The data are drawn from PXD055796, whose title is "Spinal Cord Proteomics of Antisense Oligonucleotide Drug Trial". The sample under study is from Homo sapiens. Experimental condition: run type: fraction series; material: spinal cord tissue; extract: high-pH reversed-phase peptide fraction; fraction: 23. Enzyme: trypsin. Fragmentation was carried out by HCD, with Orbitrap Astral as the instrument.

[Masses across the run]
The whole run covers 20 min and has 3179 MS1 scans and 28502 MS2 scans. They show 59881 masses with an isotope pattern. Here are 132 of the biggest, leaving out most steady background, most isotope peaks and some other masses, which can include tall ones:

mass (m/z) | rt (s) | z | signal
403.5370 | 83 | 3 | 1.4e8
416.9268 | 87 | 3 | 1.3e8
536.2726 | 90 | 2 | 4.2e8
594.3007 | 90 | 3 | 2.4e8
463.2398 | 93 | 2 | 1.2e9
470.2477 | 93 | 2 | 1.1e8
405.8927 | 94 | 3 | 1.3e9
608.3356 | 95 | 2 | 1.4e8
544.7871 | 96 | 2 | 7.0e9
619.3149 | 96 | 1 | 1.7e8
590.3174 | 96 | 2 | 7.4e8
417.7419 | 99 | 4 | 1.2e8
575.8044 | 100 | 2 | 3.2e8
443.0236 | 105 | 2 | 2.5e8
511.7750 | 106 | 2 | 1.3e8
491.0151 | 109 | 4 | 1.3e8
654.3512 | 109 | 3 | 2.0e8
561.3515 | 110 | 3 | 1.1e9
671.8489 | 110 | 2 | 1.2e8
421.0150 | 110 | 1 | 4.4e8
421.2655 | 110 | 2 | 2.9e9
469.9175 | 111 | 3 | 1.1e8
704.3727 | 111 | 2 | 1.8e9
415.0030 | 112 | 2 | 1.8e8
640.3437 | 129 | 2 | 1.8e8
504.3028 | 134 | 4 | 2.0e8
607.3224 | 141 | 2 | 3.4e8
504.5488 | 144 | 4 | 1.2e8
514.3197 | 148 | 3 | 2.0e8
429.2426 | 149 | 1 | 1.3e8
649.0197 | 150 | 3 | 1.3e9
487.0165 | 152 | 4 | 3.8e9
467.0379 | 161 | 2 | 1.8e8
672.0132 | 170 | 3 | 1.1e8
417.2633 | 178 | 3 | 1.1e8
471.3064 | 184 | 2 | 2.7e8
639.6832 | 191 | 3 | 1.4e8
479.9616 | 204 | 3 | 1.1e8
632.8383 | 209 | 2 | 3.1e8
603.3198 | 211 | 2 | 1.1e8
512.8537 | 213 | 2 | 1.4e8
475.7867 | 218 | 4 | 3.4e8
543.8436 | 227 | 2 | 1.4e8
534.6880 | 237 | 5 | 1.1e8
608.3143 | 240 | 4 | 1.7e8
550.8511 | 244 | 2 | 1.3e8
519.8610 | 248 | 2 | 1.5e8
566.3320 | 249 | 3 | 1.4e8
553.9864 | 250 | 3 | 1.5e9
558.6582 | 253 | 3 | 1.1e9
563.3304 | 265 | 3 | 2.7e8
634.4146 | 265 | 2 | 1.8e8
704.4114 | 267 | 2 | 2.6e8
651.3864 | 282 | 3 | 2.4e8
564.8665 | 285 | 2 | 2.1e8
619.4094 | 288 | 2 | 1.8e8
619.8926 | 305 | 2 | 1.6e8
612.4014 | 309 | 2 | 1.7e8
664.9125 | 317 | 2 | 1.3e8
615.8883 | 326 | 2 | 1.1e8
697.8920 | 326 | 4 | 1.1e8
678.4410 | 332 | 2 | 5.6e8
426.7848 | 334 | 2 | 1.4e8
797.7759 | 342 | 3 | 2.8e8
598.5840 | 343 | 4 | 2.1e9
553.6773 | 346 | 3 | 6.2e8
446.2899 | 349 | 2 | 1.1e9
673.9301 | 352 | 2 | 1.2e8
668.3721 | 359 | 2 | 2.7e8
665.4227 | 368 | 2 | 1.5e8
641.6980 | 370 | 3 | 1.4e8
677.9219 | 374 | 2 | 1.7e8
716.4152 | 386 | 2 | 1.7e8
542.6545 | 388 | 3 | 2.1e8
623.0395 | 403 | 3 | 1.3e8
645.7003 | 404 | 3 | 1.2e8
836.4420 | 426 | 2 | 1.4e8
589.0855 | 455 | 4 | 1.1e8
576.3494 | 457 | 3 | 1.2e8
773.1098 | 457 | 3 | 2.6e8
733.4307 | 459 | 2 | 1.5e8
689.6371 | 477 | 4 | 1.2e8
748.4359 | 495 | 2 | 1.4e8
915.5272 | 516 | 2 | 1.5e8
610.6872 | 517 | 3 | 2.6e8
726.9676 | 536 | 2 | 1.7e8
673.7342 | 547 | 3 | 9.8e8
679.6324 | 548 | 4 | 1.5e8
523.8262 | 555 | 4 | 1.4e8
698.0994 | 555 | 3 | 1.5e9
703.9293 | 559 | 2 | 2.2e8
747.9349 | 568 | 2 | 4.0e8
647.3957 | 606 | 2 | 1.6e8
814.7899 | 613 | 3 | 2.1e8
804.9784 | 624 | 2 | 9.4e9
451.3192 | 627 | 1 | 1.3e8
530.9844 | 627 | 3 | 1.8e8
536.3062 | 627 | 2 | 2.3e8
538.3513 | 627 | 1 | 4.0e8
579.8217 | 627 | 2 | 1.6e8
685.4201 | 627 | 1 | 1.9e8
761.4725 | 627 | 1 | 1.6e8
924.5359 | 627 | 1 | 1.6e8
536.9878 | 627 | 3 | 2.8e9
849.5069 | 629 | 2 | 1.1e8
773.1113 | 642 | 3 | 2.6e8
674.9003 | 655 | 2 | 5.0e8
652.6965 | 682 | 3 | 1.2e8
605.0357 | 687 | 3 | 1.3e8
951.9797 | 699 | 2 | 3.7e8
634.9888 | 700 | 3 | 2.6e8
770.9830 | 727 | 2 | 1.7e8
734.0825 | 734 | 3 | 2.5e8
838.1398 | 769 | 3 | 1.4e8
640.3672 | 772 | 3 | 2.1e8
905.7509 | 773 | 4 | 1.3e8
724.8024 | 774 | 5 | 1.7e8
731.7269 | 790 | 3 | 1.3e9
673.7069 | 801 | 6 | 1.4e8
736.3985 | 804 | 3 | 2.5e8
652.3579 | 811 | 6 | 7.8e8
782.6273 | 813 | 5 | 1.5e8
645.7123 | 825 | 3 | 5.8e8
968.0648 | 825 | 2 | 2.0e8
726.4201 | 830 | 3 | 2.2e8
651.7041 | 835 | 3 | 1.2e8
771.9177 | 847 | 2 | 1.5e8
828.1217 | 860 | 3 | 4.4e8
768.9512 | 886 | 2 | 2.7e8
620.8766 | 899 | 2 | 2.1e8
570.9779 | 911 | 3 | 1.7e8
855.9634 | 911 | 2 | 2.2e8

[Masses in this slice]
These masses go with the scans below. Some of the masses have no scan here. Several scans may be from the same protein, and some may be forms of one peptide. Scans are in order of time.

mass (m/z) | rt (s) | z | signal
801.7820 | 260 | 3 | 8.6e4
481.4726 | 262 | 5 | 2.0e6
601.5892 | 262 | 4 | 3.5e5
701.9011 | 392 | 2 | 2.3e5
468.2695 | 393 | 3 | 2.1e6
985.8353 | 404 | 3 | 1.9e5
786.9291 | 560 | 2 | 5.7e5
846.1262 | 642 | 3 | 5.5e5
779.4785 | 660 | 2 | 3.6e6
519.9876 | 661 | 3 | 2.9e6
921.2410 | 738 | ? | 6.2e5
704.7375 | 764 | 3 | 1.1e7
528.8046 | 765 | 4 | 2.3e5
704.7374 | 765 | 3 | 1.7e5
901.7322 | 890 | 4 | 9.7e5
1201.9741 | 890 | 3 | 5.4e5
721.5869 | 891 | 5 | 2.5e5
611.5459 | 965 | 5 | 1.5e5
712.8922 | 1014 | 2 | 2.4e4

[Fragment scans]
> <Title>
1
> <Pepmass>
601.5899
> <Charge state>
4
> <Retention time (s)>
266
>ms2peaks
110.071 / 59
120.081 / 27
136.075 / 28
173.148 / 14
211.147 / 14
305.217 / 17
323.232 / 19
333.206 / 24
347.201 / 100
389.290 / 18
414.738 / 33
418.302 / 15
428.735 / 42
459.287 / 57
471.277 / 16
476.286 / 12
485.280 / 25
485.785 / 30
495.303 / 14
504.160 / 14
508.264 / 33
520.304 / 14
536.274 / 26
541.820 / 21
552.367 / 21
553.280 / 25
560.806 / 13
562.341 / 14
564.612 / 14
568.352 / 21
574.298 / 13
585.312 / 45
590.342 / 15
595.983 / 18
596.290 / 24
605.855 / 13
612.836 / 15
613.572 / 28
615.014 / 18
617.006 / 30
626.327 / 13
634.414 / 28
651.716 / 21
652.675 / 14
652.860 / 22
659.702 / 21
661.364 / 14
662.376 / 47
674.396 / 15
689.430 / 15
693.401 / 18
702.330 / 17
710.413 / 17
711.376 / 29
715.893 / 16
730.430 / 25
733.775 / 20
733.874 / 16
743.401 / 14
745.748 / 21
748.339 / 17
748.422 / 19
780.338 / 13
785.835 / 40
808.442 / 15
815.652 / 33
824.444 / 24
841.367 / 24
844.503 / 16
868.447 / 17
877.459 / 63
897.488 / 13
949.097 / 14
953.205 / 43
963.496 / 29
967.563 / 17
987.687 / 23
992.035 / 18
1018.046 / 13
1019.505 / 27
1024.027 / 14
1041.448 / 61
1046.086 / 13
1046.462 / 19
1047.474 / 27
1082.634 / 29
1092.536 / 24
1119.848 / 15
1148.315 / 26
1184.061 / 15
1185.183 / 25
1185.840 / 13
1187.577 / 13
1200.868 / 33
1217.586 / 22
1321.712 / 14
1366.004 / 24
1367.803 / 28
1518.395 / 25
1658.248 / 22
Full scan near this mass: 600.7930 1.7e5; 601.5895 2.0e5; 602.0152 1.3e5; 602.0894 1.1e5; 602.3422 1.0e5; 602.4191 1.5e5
Candidate peptides:
1) [+304.2071]-PGPHYLLPPIHEVIHSHR	very strong, 99%
Protein: Hyaluronan and proteoglycan link protein 2 (HAPLN2, Q9GZV7)
Marked peaks: y4 = 536.274, y6 = 748.422, y7 = 877.459, y10(2+) = 612.836, y11 = 1321.712, y11(2+) = 661.364, b2 = 459.287, b4 = 693.401, b4(2+) = 347.201, b5(2+) = 428.735, b6(2+) = 485.280, b7 = 1082.634, b7(2+) = 541.820, b8(2+) = 590.342, int PPIHE = 574.298, imm(H) = 110.071, imm(Y) = 136.075, whole tag = 305.217, b6(2+) M+1 = 485.785

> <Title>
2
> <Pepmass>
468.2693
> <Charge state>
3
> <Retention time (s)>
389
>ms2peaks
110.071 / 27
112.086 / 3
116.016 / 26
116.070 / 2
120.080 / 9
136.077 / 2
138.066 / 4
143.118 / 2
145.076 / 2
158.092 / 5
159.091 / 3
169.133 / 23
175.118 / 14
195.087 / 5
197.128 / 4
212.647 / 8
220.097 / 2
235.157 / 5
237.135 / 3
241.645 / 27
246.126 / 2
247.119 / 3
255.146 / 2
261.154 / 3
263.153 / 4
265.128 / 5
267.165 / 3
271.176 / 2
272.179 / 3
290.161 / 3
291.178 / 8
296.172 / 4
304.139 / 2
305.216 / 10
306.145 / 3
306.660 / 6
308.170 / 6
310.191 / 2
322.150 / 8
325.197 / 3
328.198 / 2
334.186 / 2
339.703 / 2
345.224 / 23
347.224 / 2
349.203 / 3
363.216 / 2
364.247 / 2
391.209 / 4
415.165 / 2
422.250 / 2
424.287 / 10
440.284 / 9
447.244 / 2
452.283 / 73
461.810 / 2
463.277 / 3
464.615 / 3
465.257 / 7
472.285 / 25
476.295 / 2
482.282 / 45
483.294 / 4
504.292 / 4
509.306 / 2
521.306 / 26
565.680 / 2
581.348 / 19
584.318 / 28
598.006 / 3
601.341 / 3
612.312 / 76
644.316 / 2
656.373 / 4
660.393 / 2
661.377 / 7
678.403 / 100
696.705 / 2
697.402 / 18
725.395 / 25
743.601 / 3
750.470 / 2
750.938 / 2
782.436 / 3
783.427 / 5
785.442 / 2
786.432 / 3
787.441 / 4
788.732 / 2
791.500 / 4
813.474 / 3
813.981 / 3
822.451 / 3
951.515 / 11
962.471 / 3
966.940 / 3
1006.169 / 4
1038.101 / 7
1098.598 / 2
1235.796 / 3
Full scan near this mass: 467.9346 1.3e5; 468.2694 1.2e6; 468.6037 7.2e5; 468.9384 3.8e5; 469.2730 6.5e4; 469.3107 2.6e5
Candidate peptides:
1) [+304.2071]-FC[+57.0215]IPVHGIR	very strong, 99%
Protein: Inositol monophosphatase 1 (IMPA1, P29218)
Marked peaks: y1 = 175.118, y3 = 345.224, y4 = 482.282, y4(2+) = 241.645, y5 = 581.348, y5(2+) = 291.178, y6 = 678.403, y6(2+) = 339.703, y8 = 951.515, b1 = 452.283, b2 = 612.312, b3 = 725.395, b4 = 822.451, y1-17 = 158.092, y2-17 = 271.176, y3-17 = 328.198, y4-17 = 465.257, y6-17 = 661.377, a1 = 424.287, a2 = 584.318, a3 = 697.402, int PV-28 = 169.133, int HG = 195.087, int PV = 197.128, int VH = 237.135, int HGI = 308.170, int PVH = 334.186, int PVHG = 391.209, int PVHGI = 504.292, imm(H) = 110.071, imm(R-17) = 112.086, imm(F) = 120.080, whole tag = 305.216

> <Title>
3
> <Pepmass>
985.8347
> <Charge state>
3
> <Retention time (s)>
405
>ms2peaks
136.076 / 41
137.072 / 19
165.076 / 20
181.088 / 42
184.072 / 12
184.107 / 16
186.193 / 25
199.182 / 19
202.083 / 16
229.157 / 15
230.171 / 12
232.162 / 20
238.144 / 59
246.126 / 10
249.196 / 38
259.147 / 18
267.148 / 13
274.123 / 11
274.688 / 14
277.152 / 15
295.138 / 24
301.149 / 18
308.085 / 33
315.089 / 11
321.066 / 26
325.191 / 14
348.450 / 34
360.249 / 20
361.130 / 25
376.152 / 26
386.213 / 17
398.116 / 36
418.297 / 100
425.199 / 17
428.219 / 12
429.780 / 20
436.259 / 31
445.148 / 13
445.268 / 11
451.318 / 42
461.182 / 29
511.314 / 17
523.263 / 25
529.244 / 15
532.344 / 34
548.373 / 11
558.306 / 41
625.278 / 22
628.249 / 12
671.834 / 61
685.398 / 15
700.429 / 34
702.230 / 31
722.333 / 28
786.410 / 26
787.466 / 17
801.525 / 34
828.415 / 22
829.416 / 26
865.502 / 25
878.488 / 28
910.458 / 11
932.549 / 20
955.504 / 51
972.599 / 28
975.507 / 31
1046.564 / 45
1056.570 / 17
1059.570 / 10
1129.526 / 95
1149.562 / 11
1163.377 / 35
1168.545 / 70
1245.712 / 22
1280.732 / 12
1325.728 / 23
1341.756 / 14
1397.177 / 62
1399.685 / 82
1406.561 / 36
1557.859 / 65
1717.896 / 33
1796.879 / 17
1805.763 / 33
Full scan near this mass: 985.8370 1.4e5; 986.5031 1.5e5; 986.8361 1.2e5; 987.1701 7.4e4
Candidate peptides:
1) [+304.2071]-LNSVC[+57.0215]ISC[+57.0215]C[+57.0215]NTPLC[+57.0215]NGPRPK[+304.2071]	very strong, 99%
Protein: Ly6/PLAUR domain-containing protein 1 (LYPD1, Q8N2G4)
Marked peaks: y1 = 451.318, y2 = 548.373, y2(2+) = 274.688, y4 = 801.525, y5(2+) = 429.780, y6 = 972.599, y8 = 1245.712, y11 = 1557.859, y12 = 1717.896, b1 = 418.297, b2 = 532.344, b5 = 878.488, y7-17(2+) = 558.306, y9-17 = 1325.728, b4-18 = 700.429, int NSV = 301.149, int NSVC[+57.0215] = 461.182

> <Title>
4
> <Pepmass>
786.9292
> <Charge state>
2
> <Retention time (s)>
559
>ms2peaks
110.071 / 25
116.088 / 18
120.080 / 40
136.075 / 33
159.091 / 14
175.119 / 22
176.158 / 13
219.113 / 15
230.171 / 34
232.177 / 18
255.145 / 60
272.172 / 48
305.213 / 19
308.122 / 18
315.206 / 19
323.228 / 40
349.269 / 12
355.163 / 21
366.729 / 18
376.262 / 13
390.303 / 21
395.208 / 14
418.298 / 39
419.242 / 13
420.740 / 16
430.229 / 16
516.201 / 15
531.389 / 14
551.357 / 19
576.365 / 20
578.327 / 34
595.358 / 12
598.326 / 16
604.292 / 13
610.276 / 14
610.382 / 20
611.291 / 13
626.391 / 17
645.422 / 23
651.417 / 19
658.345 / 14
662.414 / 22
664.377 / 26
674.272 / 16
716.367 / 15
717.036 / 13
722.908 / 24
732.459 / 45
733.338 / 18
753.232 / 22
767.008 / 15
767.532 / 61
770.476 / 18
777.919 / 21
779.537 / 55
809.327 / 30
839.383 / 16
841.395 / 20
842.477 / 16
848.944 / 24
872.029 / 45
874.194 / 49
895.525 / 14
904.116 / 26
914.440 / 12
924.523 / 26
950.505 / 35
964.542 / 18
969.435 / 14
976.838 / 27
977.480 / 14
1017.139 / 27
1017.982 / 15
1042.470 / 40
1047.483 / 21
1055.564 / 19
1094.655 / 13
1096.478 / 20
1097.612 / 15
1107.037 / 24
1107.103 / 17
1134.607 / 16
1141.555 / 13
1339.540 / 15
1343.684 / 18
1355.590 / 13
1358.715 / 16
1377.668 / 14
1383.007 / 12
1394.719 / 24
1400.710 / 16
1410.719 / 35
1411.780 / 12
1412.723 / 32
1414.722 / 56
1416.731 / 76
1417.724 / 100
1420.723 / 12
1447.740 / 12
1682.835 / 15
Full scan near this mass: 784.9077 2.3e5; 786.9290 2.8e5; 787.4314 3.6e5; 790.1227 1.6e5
Candidate peptides:
1) [+304.2071]-IINSYC[+57.0215]VFPR	very strong, 99%
Protein: Disabled homolog 2-interacting protein (DAB2IP, Q5VWQ8) (or a close relative)
Marked peaks: y1 = 175.119, y2 = 272.172, y3 = 419.242, y6 = 841.395, y8 = 1042.470, b1 = 418.298, b2 = 531.389, b3 = 645.422, b4 = 732.459, b5 = 895.525, b6 = 1055.564, y2-17 = 255.145, a1 = 390.303, precursor-18(2+) = 777.919, imm(F) = 120.080, imm(Y) = 136.075, whole tag = 305.213

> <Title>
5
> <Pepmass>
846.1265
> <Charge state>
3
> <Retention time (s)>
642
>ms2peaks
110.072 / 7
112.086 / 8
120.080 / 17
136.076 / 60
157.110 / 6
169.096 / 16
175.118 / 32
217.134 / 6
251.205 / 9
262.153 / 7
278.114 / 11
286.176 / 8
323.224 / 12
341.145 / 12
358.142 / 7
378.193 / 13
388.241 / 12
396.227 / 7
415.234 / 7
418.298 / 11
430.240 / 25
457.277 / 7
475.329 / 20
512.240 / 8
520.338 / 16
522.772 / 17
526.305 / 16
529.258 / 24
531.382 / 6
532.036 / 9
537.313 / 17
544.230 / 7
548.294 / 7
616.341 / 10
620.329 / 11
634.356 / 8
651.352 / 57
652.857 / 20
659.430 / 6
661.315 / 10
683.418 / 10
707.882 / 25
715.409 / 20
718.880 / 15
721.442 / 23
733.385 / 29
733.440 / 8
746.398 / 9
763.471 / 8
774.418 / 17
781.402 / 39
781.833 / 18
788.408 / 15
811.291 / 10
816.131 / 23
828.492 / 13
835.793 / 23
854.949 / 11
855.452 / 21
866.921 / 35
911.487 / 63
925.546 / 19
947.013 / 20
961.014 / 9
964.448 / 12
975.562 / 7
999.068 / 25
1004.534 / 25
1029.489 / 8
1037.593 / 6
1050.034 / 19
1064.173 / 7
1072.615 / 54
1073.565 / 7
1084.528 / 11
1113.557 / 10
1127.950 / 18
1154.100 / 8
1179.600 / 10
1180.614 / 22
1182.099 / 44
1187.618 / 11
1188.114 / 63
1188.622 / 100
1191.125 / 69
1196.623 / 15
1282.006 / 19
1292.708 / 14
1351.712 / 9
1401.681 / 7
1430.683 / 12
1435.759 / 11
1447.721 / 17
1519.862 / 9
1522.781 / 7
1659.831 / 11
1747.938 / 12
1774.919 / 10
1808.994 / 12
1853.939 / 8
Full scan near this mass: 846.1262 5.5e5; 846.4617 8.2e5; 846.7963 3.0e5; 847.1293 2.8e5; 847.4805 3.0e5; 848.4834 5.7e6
Candidate peptides:
1) [+304.2071]-GLC[+57.0215]RPENIGYPFLVSVPASR	very strong, 99%
Protein: Ubiquitin carboxyl-terminal hydrolase 19 (USP19, O94966)
Marked peaks: y1 = 175.118, y2 = 262.153, y4 = 430.240, y6 = 616.341, y7 = 715.409, y8 = 828.492, y9 = 975.562, y10 = 1072.615, y12 = 1292.708, b4(2+) = 396.227, b9(2+) = 651.352, b11(2+) = 781.402, b12(2+) = 854.949, b13(2+) = 911.487, b14(2+) = 961.014, b15(2+) = 1004.534, y1-18 = 157.110, b4-17 = 774.418, b10-17 = 1447.721, int VSV = 286.176, int PEN = 341.145, int PFLV = 457.277, imm(R-17) = 112.086, imm(F) = 120.080, imm(Y) = 136.076, b12(2+) M+1 = 855.452

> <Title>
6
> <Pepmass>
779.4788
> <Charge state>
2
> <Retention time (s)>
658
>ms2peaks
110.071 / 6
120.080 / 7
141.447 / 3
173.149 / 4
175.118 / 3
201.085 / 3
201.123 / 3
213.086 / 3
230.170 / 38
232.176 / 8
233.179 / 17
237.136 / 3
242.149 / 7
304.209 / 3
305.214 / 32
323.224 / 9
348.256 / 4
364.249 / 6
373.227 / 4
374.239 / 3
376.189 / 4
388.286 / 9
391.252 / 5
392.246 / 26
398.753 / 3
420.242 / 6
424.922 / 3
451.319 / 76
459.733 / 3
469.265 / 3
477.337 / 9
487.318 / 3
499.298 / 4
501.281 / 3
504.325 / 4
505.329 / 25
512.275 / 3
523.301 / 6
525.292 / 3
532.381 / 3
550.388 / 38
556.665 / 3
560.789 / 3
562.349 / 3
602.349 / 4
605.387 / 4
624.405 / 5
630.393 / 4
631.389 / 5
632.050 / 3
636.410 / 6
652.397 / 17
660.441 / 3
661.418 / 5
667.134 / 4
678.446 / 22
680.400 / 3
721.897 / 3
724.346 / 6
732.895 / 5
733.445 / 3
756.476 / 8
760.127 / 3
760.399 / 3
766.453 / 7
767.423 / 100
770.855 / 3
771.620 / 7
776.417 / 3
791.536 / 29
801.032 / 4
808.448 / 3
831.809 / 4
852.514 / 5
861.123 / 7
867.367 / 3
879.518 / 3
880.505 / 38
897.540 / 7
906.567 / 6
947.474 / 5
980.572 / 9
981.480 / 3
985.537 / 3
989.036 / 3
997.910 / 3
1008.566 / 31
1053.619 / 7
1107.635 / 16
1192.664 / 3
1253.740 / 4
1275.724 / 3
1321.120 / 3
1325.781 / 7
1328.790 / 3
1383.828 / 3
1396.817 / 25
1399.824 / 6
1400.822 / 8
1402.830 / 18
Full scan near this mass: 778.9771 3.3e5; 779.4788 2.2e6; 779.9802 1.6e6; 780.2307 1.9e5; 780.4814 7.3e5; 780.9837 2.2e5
Candidate peptides:
1) [+304.2071]-SLFDIQVK[+304.2071]	very strong, 99%
Protein: Glycogen phosphorylase, muscle form (PYGM, P11217)
Marked peaks: y1 = 451.319, y2 = 550.388, y3 = 678.446, y4 = 791.536, y6 = 1053.619, b1 = 392.246, b2 = 505.329, b3 = 652.397, b4 = 767.423, b5 = 880.505, b6 = 1008.566, b7 = 1107.635, y2-18 = 532.381, y3-17 = 661.418, b2-18 = 487.318, a1 = 364.249, a2 = 477.337, a3 = 624.405, a5 = 852.514, a6 = 980.572, int IQ = 242.149, int LFD = 376.189, imm(F) = 120.080, whole tag = 305.214

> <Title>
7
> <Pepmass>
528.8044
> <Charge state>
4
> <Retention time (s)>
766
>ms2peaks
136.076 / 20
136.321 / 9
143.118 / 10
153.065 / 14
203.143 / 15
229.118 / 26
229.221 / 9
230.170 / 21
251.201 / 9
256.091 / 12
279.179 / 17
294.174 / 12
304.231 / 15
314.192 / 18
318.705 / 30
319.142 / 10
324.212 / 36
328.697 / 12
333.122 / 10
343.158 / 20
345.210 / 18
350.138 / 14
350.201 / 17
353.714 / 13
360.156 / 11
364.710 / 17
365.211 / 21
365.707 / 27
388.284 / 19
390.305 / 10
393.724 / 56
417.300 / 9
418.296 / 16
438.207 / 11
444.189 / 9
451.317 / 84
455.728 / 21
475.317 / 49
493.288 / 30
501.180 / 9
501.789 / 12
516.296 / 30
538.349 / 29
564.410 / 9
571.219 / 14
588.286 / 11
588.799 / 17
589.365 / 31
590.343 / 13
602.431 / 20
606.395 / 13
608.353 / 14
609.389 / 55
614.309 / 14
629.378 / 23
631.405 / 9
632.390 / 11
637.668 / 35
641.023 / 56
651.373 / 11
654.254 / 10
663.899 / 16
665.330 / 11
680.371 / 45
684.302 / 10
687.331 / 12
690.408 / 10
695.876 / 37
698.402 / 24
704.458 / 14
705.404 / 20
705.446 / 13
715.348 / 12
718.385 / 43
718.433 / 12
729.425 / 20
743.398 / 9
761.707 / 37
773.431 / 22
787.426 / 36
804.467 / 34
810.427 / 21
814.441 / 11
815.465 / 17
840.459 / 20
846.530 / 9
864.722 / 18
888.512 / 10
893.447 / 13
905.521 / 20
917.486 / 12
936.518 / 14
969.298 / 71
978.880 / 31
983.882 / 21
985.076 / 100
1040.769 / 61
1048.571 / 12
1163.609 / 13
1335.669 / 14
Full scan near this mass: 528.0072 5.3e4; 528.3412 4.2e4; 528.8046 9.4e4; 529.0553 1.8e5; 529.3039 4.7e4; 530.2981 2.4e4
Candidate peptides:
1) [+304.2071]-IGNTGGMLDNILASK[+304.2071]	very strong, 99%
Protein: ATP-citrate synthase (ACLY, P53396)
Marked peaks: y1 = 451.317, y2 = 538.349, y3 = 609.389, b1 = 418.296, b2 = 475.317, b3 = 589.365, b4 = 690.408, b8 = 1048.571, b9 = 1163.609, y4-18 = 704.458, y4-17 = 705.446, y13-18(2+) = 810.427, b5-18 = 729.425, b6-17 = 787.426, b7-18 = 917.486, a1 = 390.305, int LDN = 343.158, int MLD = 360.156

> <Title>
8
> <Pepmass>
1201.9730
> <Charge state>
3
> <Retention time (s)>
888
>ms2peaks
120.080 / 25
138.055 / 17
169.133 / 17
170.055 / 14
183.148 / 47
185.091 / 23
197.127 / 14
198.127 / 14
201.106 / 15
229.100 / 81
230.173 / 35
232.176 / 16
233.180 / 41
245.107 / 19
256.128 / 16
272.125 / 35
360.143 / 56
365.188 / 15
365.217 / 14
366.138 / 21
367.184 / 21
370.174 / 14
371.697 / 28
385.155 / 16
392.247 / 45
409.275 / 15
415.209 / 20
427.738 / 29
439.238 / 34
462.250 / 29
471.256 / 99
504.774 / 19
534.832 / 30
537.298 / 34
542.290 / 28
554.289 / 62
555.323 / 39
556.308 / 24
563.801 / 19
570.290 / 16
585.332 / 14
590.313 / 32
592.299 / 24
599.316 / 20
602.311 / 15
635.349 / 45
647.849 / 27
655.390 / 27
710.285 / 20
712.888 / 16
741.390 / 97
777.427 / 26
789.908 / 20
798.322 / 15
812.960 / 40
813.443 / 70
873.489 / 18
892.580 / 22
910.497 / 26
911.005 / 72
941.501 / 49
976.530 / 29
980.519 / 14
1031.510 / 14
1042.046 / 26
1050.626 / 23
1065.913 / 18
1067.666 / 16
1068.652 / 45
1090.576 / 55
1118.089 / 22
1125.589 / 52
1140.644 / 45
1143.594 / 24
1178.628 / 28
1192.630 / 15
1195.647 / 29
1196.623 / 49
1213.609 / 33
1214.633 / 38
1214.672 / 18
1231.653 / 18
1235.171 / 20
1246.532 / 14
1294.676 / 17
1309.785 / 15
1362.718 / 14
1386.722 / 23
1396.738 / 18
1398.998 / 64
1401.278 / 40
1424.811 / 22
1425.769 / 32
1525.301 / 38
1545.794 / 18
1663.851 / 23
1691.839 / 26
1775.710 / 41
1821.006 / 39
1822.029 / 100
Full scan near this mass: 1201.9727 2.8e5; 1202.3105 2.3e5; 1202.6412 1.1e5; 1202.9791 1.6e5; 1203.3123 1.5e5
Candidate peptides:
1) [+304.2071]-SYWLSTTAPLPMMPVAEDEIK[+304.2071]PYISR	very strong, 99%
Protein: Collagen alpha-2(IV) chain (COL4A2, P08572)
Marked peaks: y5 = 635.349, y6 = 1067.666, y8 = 1309.785, y8(2+) = 655.390, y9 = 1424.811, y10(2+) = 777.427, y11(2+) = 812.960, y13 = 1821.006, y13(2+) = 911.005, y14(2+) = 976.530, y15(2+) = 1042.046, y16(2+) = 1090.576, y18(2+) = 1195.647, y24(2+) = 1525.301, b1 = 392.247, b3 = 741.390, b5 = 941.501, b7 = 1143.594, b8 = 1214.633, y6-17 = 1050.626, b2-18 = 537.298, b7-18 = 1125.589, b8-18 = 1196.623, int PMM = 360.143, int PLPM = 439.238

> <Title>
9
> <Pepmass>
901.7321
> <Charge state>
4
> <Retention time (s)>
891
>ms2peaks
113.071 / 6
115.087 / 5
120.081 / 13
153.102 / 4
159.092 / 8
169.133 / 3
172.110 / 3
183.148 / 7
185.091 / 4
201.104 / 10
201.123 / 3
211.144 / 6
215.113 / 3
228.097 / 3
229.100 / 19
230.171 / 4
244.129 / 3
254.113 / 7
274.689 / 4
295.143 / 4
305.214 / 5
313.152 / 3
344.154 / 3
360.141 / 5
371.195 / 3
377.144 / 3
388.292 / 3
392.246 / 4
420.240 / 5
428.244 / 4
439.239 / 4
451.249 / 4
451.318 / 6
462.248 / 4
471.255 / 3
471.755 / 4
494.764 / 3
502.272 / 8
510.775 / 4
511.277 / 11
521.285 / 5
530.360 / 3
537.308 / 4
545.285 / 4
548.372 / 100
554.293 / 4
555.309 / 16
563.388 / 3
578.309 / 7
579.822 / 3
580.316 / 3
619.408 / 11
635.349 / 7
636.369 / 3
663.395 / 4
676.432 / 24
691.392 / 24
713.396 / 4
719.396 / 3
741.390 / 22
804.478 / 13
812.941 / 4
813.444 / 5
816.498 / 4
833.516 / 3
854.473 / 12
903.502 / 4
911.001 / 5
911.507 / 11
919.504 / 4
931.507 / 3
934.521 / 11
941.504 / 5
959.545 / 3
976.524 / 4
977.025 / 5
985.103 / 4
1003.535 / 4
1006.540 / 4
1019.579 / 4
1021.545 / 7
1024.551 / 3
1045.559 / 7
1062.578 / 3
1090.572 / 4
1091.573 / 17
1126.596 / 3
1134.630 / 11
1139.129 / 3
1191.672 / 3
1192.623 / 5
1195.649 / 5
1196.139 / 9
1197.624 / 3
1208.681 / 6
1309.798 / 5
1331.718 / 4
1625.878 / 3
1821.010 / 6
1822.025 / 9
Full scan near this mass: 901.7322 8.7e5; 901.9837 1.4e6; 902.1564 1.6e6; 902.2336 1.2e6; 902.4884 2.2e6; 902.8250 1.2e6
The same neutral mass as scan 8, in a different charge state and at about the same time. Recurring here: that scan's y5, y8, y11(2+), y13, y13(2+), y14(2+), y16(2+) and y18(2+).
Candidate peptides:
1) [+304.2071]-SYWLSTTAPLPMMPVAEDEIK[+304.2071]PYISR	strong, 90%
Protein: Collagen alpha-2(IV) chain (COL4A2, P08572)
Marked peaks: y5 = 635.349, y8 = 1309.798, y11(2+) = 812.941, y13 = 1821.010, y13(2+) = 911.001, y14(2+) = 976.524, y16(2+) = 1090.572, y18(2+) = 1195.649, b1 = 392.246, b2 = 555.309, b3 = 741.390, b4 = 854.473, b5 = 941.504, b6-18 = 1024.551, a3 = 713.396, imm(W) = 159.092, whole tag = 305.214, y11(2+) M+1 = 813.444, y13(2+) M+1 = 911.507, y14(2+) M+1 = 977.025, y13 M+1 = 1822.025

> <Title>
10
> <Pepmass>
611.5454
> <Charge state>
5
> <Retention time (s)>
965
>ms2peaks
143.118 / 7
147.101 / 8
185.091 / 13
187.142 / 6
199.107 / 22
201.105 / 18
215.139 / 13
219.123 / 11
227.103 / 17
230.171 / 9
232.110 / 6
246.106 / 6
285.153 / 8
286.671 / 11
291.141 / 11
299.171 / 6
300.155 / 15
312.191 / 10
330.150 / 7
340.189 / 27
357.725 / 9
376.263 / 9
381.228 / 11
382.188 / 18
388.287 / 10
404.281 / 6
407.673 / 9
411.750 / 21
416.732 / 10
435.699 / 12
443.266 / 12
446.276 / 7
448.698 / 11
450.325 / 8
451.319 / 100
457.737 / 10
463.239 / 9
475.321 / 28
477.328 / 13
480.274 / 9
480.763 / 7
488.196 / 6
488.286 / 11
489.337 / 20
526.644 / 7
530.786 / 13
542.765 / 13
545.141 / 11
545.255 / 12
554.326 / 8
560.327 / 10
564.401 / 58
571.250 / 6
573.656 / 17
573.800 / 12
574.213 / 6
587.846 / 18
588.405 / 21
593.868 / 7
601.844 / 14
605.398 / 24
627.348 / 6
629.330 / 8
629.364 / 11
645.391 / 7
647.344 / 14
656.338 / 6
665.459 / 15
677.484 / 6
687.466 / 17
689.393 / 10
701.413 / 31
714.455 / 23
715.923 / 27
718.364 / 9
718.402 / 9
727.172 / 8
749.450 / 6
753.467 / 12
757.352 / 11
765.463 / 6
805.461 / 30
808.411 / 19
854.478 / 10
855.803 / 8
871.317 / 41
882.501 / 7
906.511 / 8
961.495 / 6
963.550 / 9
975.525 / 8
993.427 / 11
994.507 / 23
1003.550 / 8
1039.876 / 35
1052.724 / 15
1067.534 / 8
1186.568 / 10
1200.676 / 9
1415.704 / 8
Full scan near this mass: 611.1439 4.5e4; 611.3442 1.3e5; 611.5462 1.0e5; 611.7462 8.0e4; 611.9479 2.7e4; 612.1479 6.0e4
Candidate peptides:
1) [+304.2071]-GLLC[+57.0215]GLGAGVAEAVVVVC[+57.0215]PMETIK[+304.2071] isolated at M+2	strong, 90%
2) [+304.2071]-ALPDMEVVGLNFSSATTPELLLK[+304.2071]	very weak, 5%
Different peptides fit this precursor.
Protein: Tricarboxylate transport protein, mitochondrial (SLC25A1, P53007)
Marked peaks (first sequence): y1 = 451.319, y2 = 564.401, y3 = 665.459, y16(2+) = 1003.550, b2 = 475.321, b3 = 588.405, b5 = 805.461

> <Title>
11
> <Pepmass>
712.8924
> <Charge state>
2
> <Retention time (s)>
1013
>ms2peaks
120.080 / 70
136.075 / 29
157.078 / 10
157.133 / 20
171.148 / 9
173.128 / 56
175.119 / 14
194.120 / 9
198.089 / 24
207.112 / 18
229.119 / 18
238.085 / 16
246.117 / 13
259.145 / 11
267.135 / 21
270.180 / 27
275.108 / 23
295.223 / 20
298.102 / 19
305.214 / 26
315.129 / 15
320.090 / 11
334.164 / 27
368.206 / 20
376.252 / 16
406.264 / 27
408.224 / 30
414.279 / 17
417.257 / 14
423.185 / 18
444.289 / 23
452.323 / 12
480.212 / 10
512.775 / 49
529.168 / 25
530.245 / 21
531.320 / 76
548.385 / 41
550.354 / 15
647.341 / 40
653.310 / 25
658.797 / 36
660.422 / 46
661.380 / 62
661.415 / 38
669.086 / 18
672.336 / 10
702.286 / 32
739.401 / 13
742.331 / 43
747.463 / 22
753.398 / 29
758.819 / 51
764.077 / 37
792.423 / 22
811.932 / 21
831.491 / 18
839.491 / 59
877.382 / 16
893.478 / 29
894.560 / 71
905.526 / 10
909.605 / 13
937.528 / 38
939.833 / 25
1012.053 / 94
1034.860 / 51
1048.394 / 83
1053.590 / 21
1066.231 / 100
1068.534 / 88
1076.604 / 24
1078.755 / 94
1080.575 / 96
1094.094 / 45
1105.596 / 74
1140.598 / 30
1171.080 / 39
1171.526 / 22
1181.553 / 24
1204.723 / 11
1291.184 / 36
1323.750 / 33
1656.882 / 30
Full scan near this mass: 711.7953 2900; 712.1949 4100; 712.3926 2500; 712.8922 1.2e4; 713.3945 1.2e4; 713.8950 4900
Candidate peptides: not identified

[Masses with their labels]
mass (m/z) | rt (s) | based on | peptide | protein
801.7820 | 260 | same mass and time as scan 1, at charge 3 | [+304.2071]-PGPHYLLPPIHEVIHSHR | HAPLN2
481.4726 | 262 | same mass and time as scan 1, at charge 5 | [+304.2071]-PGPHYLLPPIHEVIHSHR | HAPLN2
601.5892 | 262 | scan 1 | [+304.2071]-PGPHYLLPPIHEVIHSHR | HAPLN2
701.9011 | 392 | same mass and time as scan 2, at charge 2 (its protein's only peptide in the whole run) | [+304.2071]-FC[+57.0215]IPVHGIR | IMPA1 (rests on one peptide)
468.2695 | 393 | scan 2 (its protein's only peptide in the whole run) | [+304.2071]-FC[+57.0215]IPVHGIR | IMPA1 (rests on one peptide)
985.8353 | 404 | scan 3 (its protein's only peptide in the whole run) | [+304.2071]-LNSVC[+57.0215]ISC[+57.0215]C[+57.0215]NTPLC[+57.0215]NGPRPK[+304.2071] | LYPD1 (rests on one peptide)
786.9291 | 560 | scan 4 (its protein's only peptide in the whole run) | [+304.2071]-IINSYC[+57.0215]VFPR | DAB2IP (or a close relative) (rests on one peptide)
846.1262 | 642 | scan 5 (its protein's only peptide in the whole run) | [+304.2071]-GLC[+57.0215]RPENIGYPFLVSVPASR | USP19 (rests on one peptide)
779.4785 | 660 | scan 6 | [+304.2071]-SLFDIQVK[+304.2071] | PYGM
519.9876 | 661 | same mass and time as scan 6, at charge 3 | [+304.2071]-SLFDIQVK[+304.2071] | PYGM
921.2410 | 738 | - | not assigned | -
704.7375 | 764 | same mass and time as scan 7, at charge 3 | [+304.2071]-IGNTGGMLDNILASK[+304.2071] | ACLY
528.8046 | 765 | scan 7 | [+304.2071]-IGNTGGMLDNILASK[+304.2071] | ACLY
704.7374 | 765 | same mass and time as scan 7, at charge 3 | [+304.2071]-IGNTGGMLDNILASK[+304.2071] | ACLY
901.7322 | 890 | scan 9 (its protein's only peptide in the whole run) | [+304.2071]-SYWLSTTAPLPMMPVAEDEIK[+304.2071]PYISR | COL4A2 (rests on one peptide)
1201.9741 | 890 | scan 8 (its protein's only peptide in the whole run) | [+304.2071]-SYWLSTTAPLPMMPVAEDEIK[+304.2071]PYISR | COL4A2 (rests on one peptide)
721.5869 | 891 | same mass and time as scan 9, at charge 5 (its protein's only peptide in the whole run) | [+304.2071]-SYWLSTTAPLPMMPVAEDEIK[+304.2071]PYISR | COL4A2 (rests on one peptide)
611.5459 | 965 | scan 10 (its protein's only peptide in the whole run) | [+304.2071]-GLLC[+57.0215]GLGAGVAEAVVVVC[+57.0215]PMETIK[+304.2071] isolated at M+2 | SLC25A1 (rests on one peptide)
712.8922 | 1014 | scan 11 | not assigned | -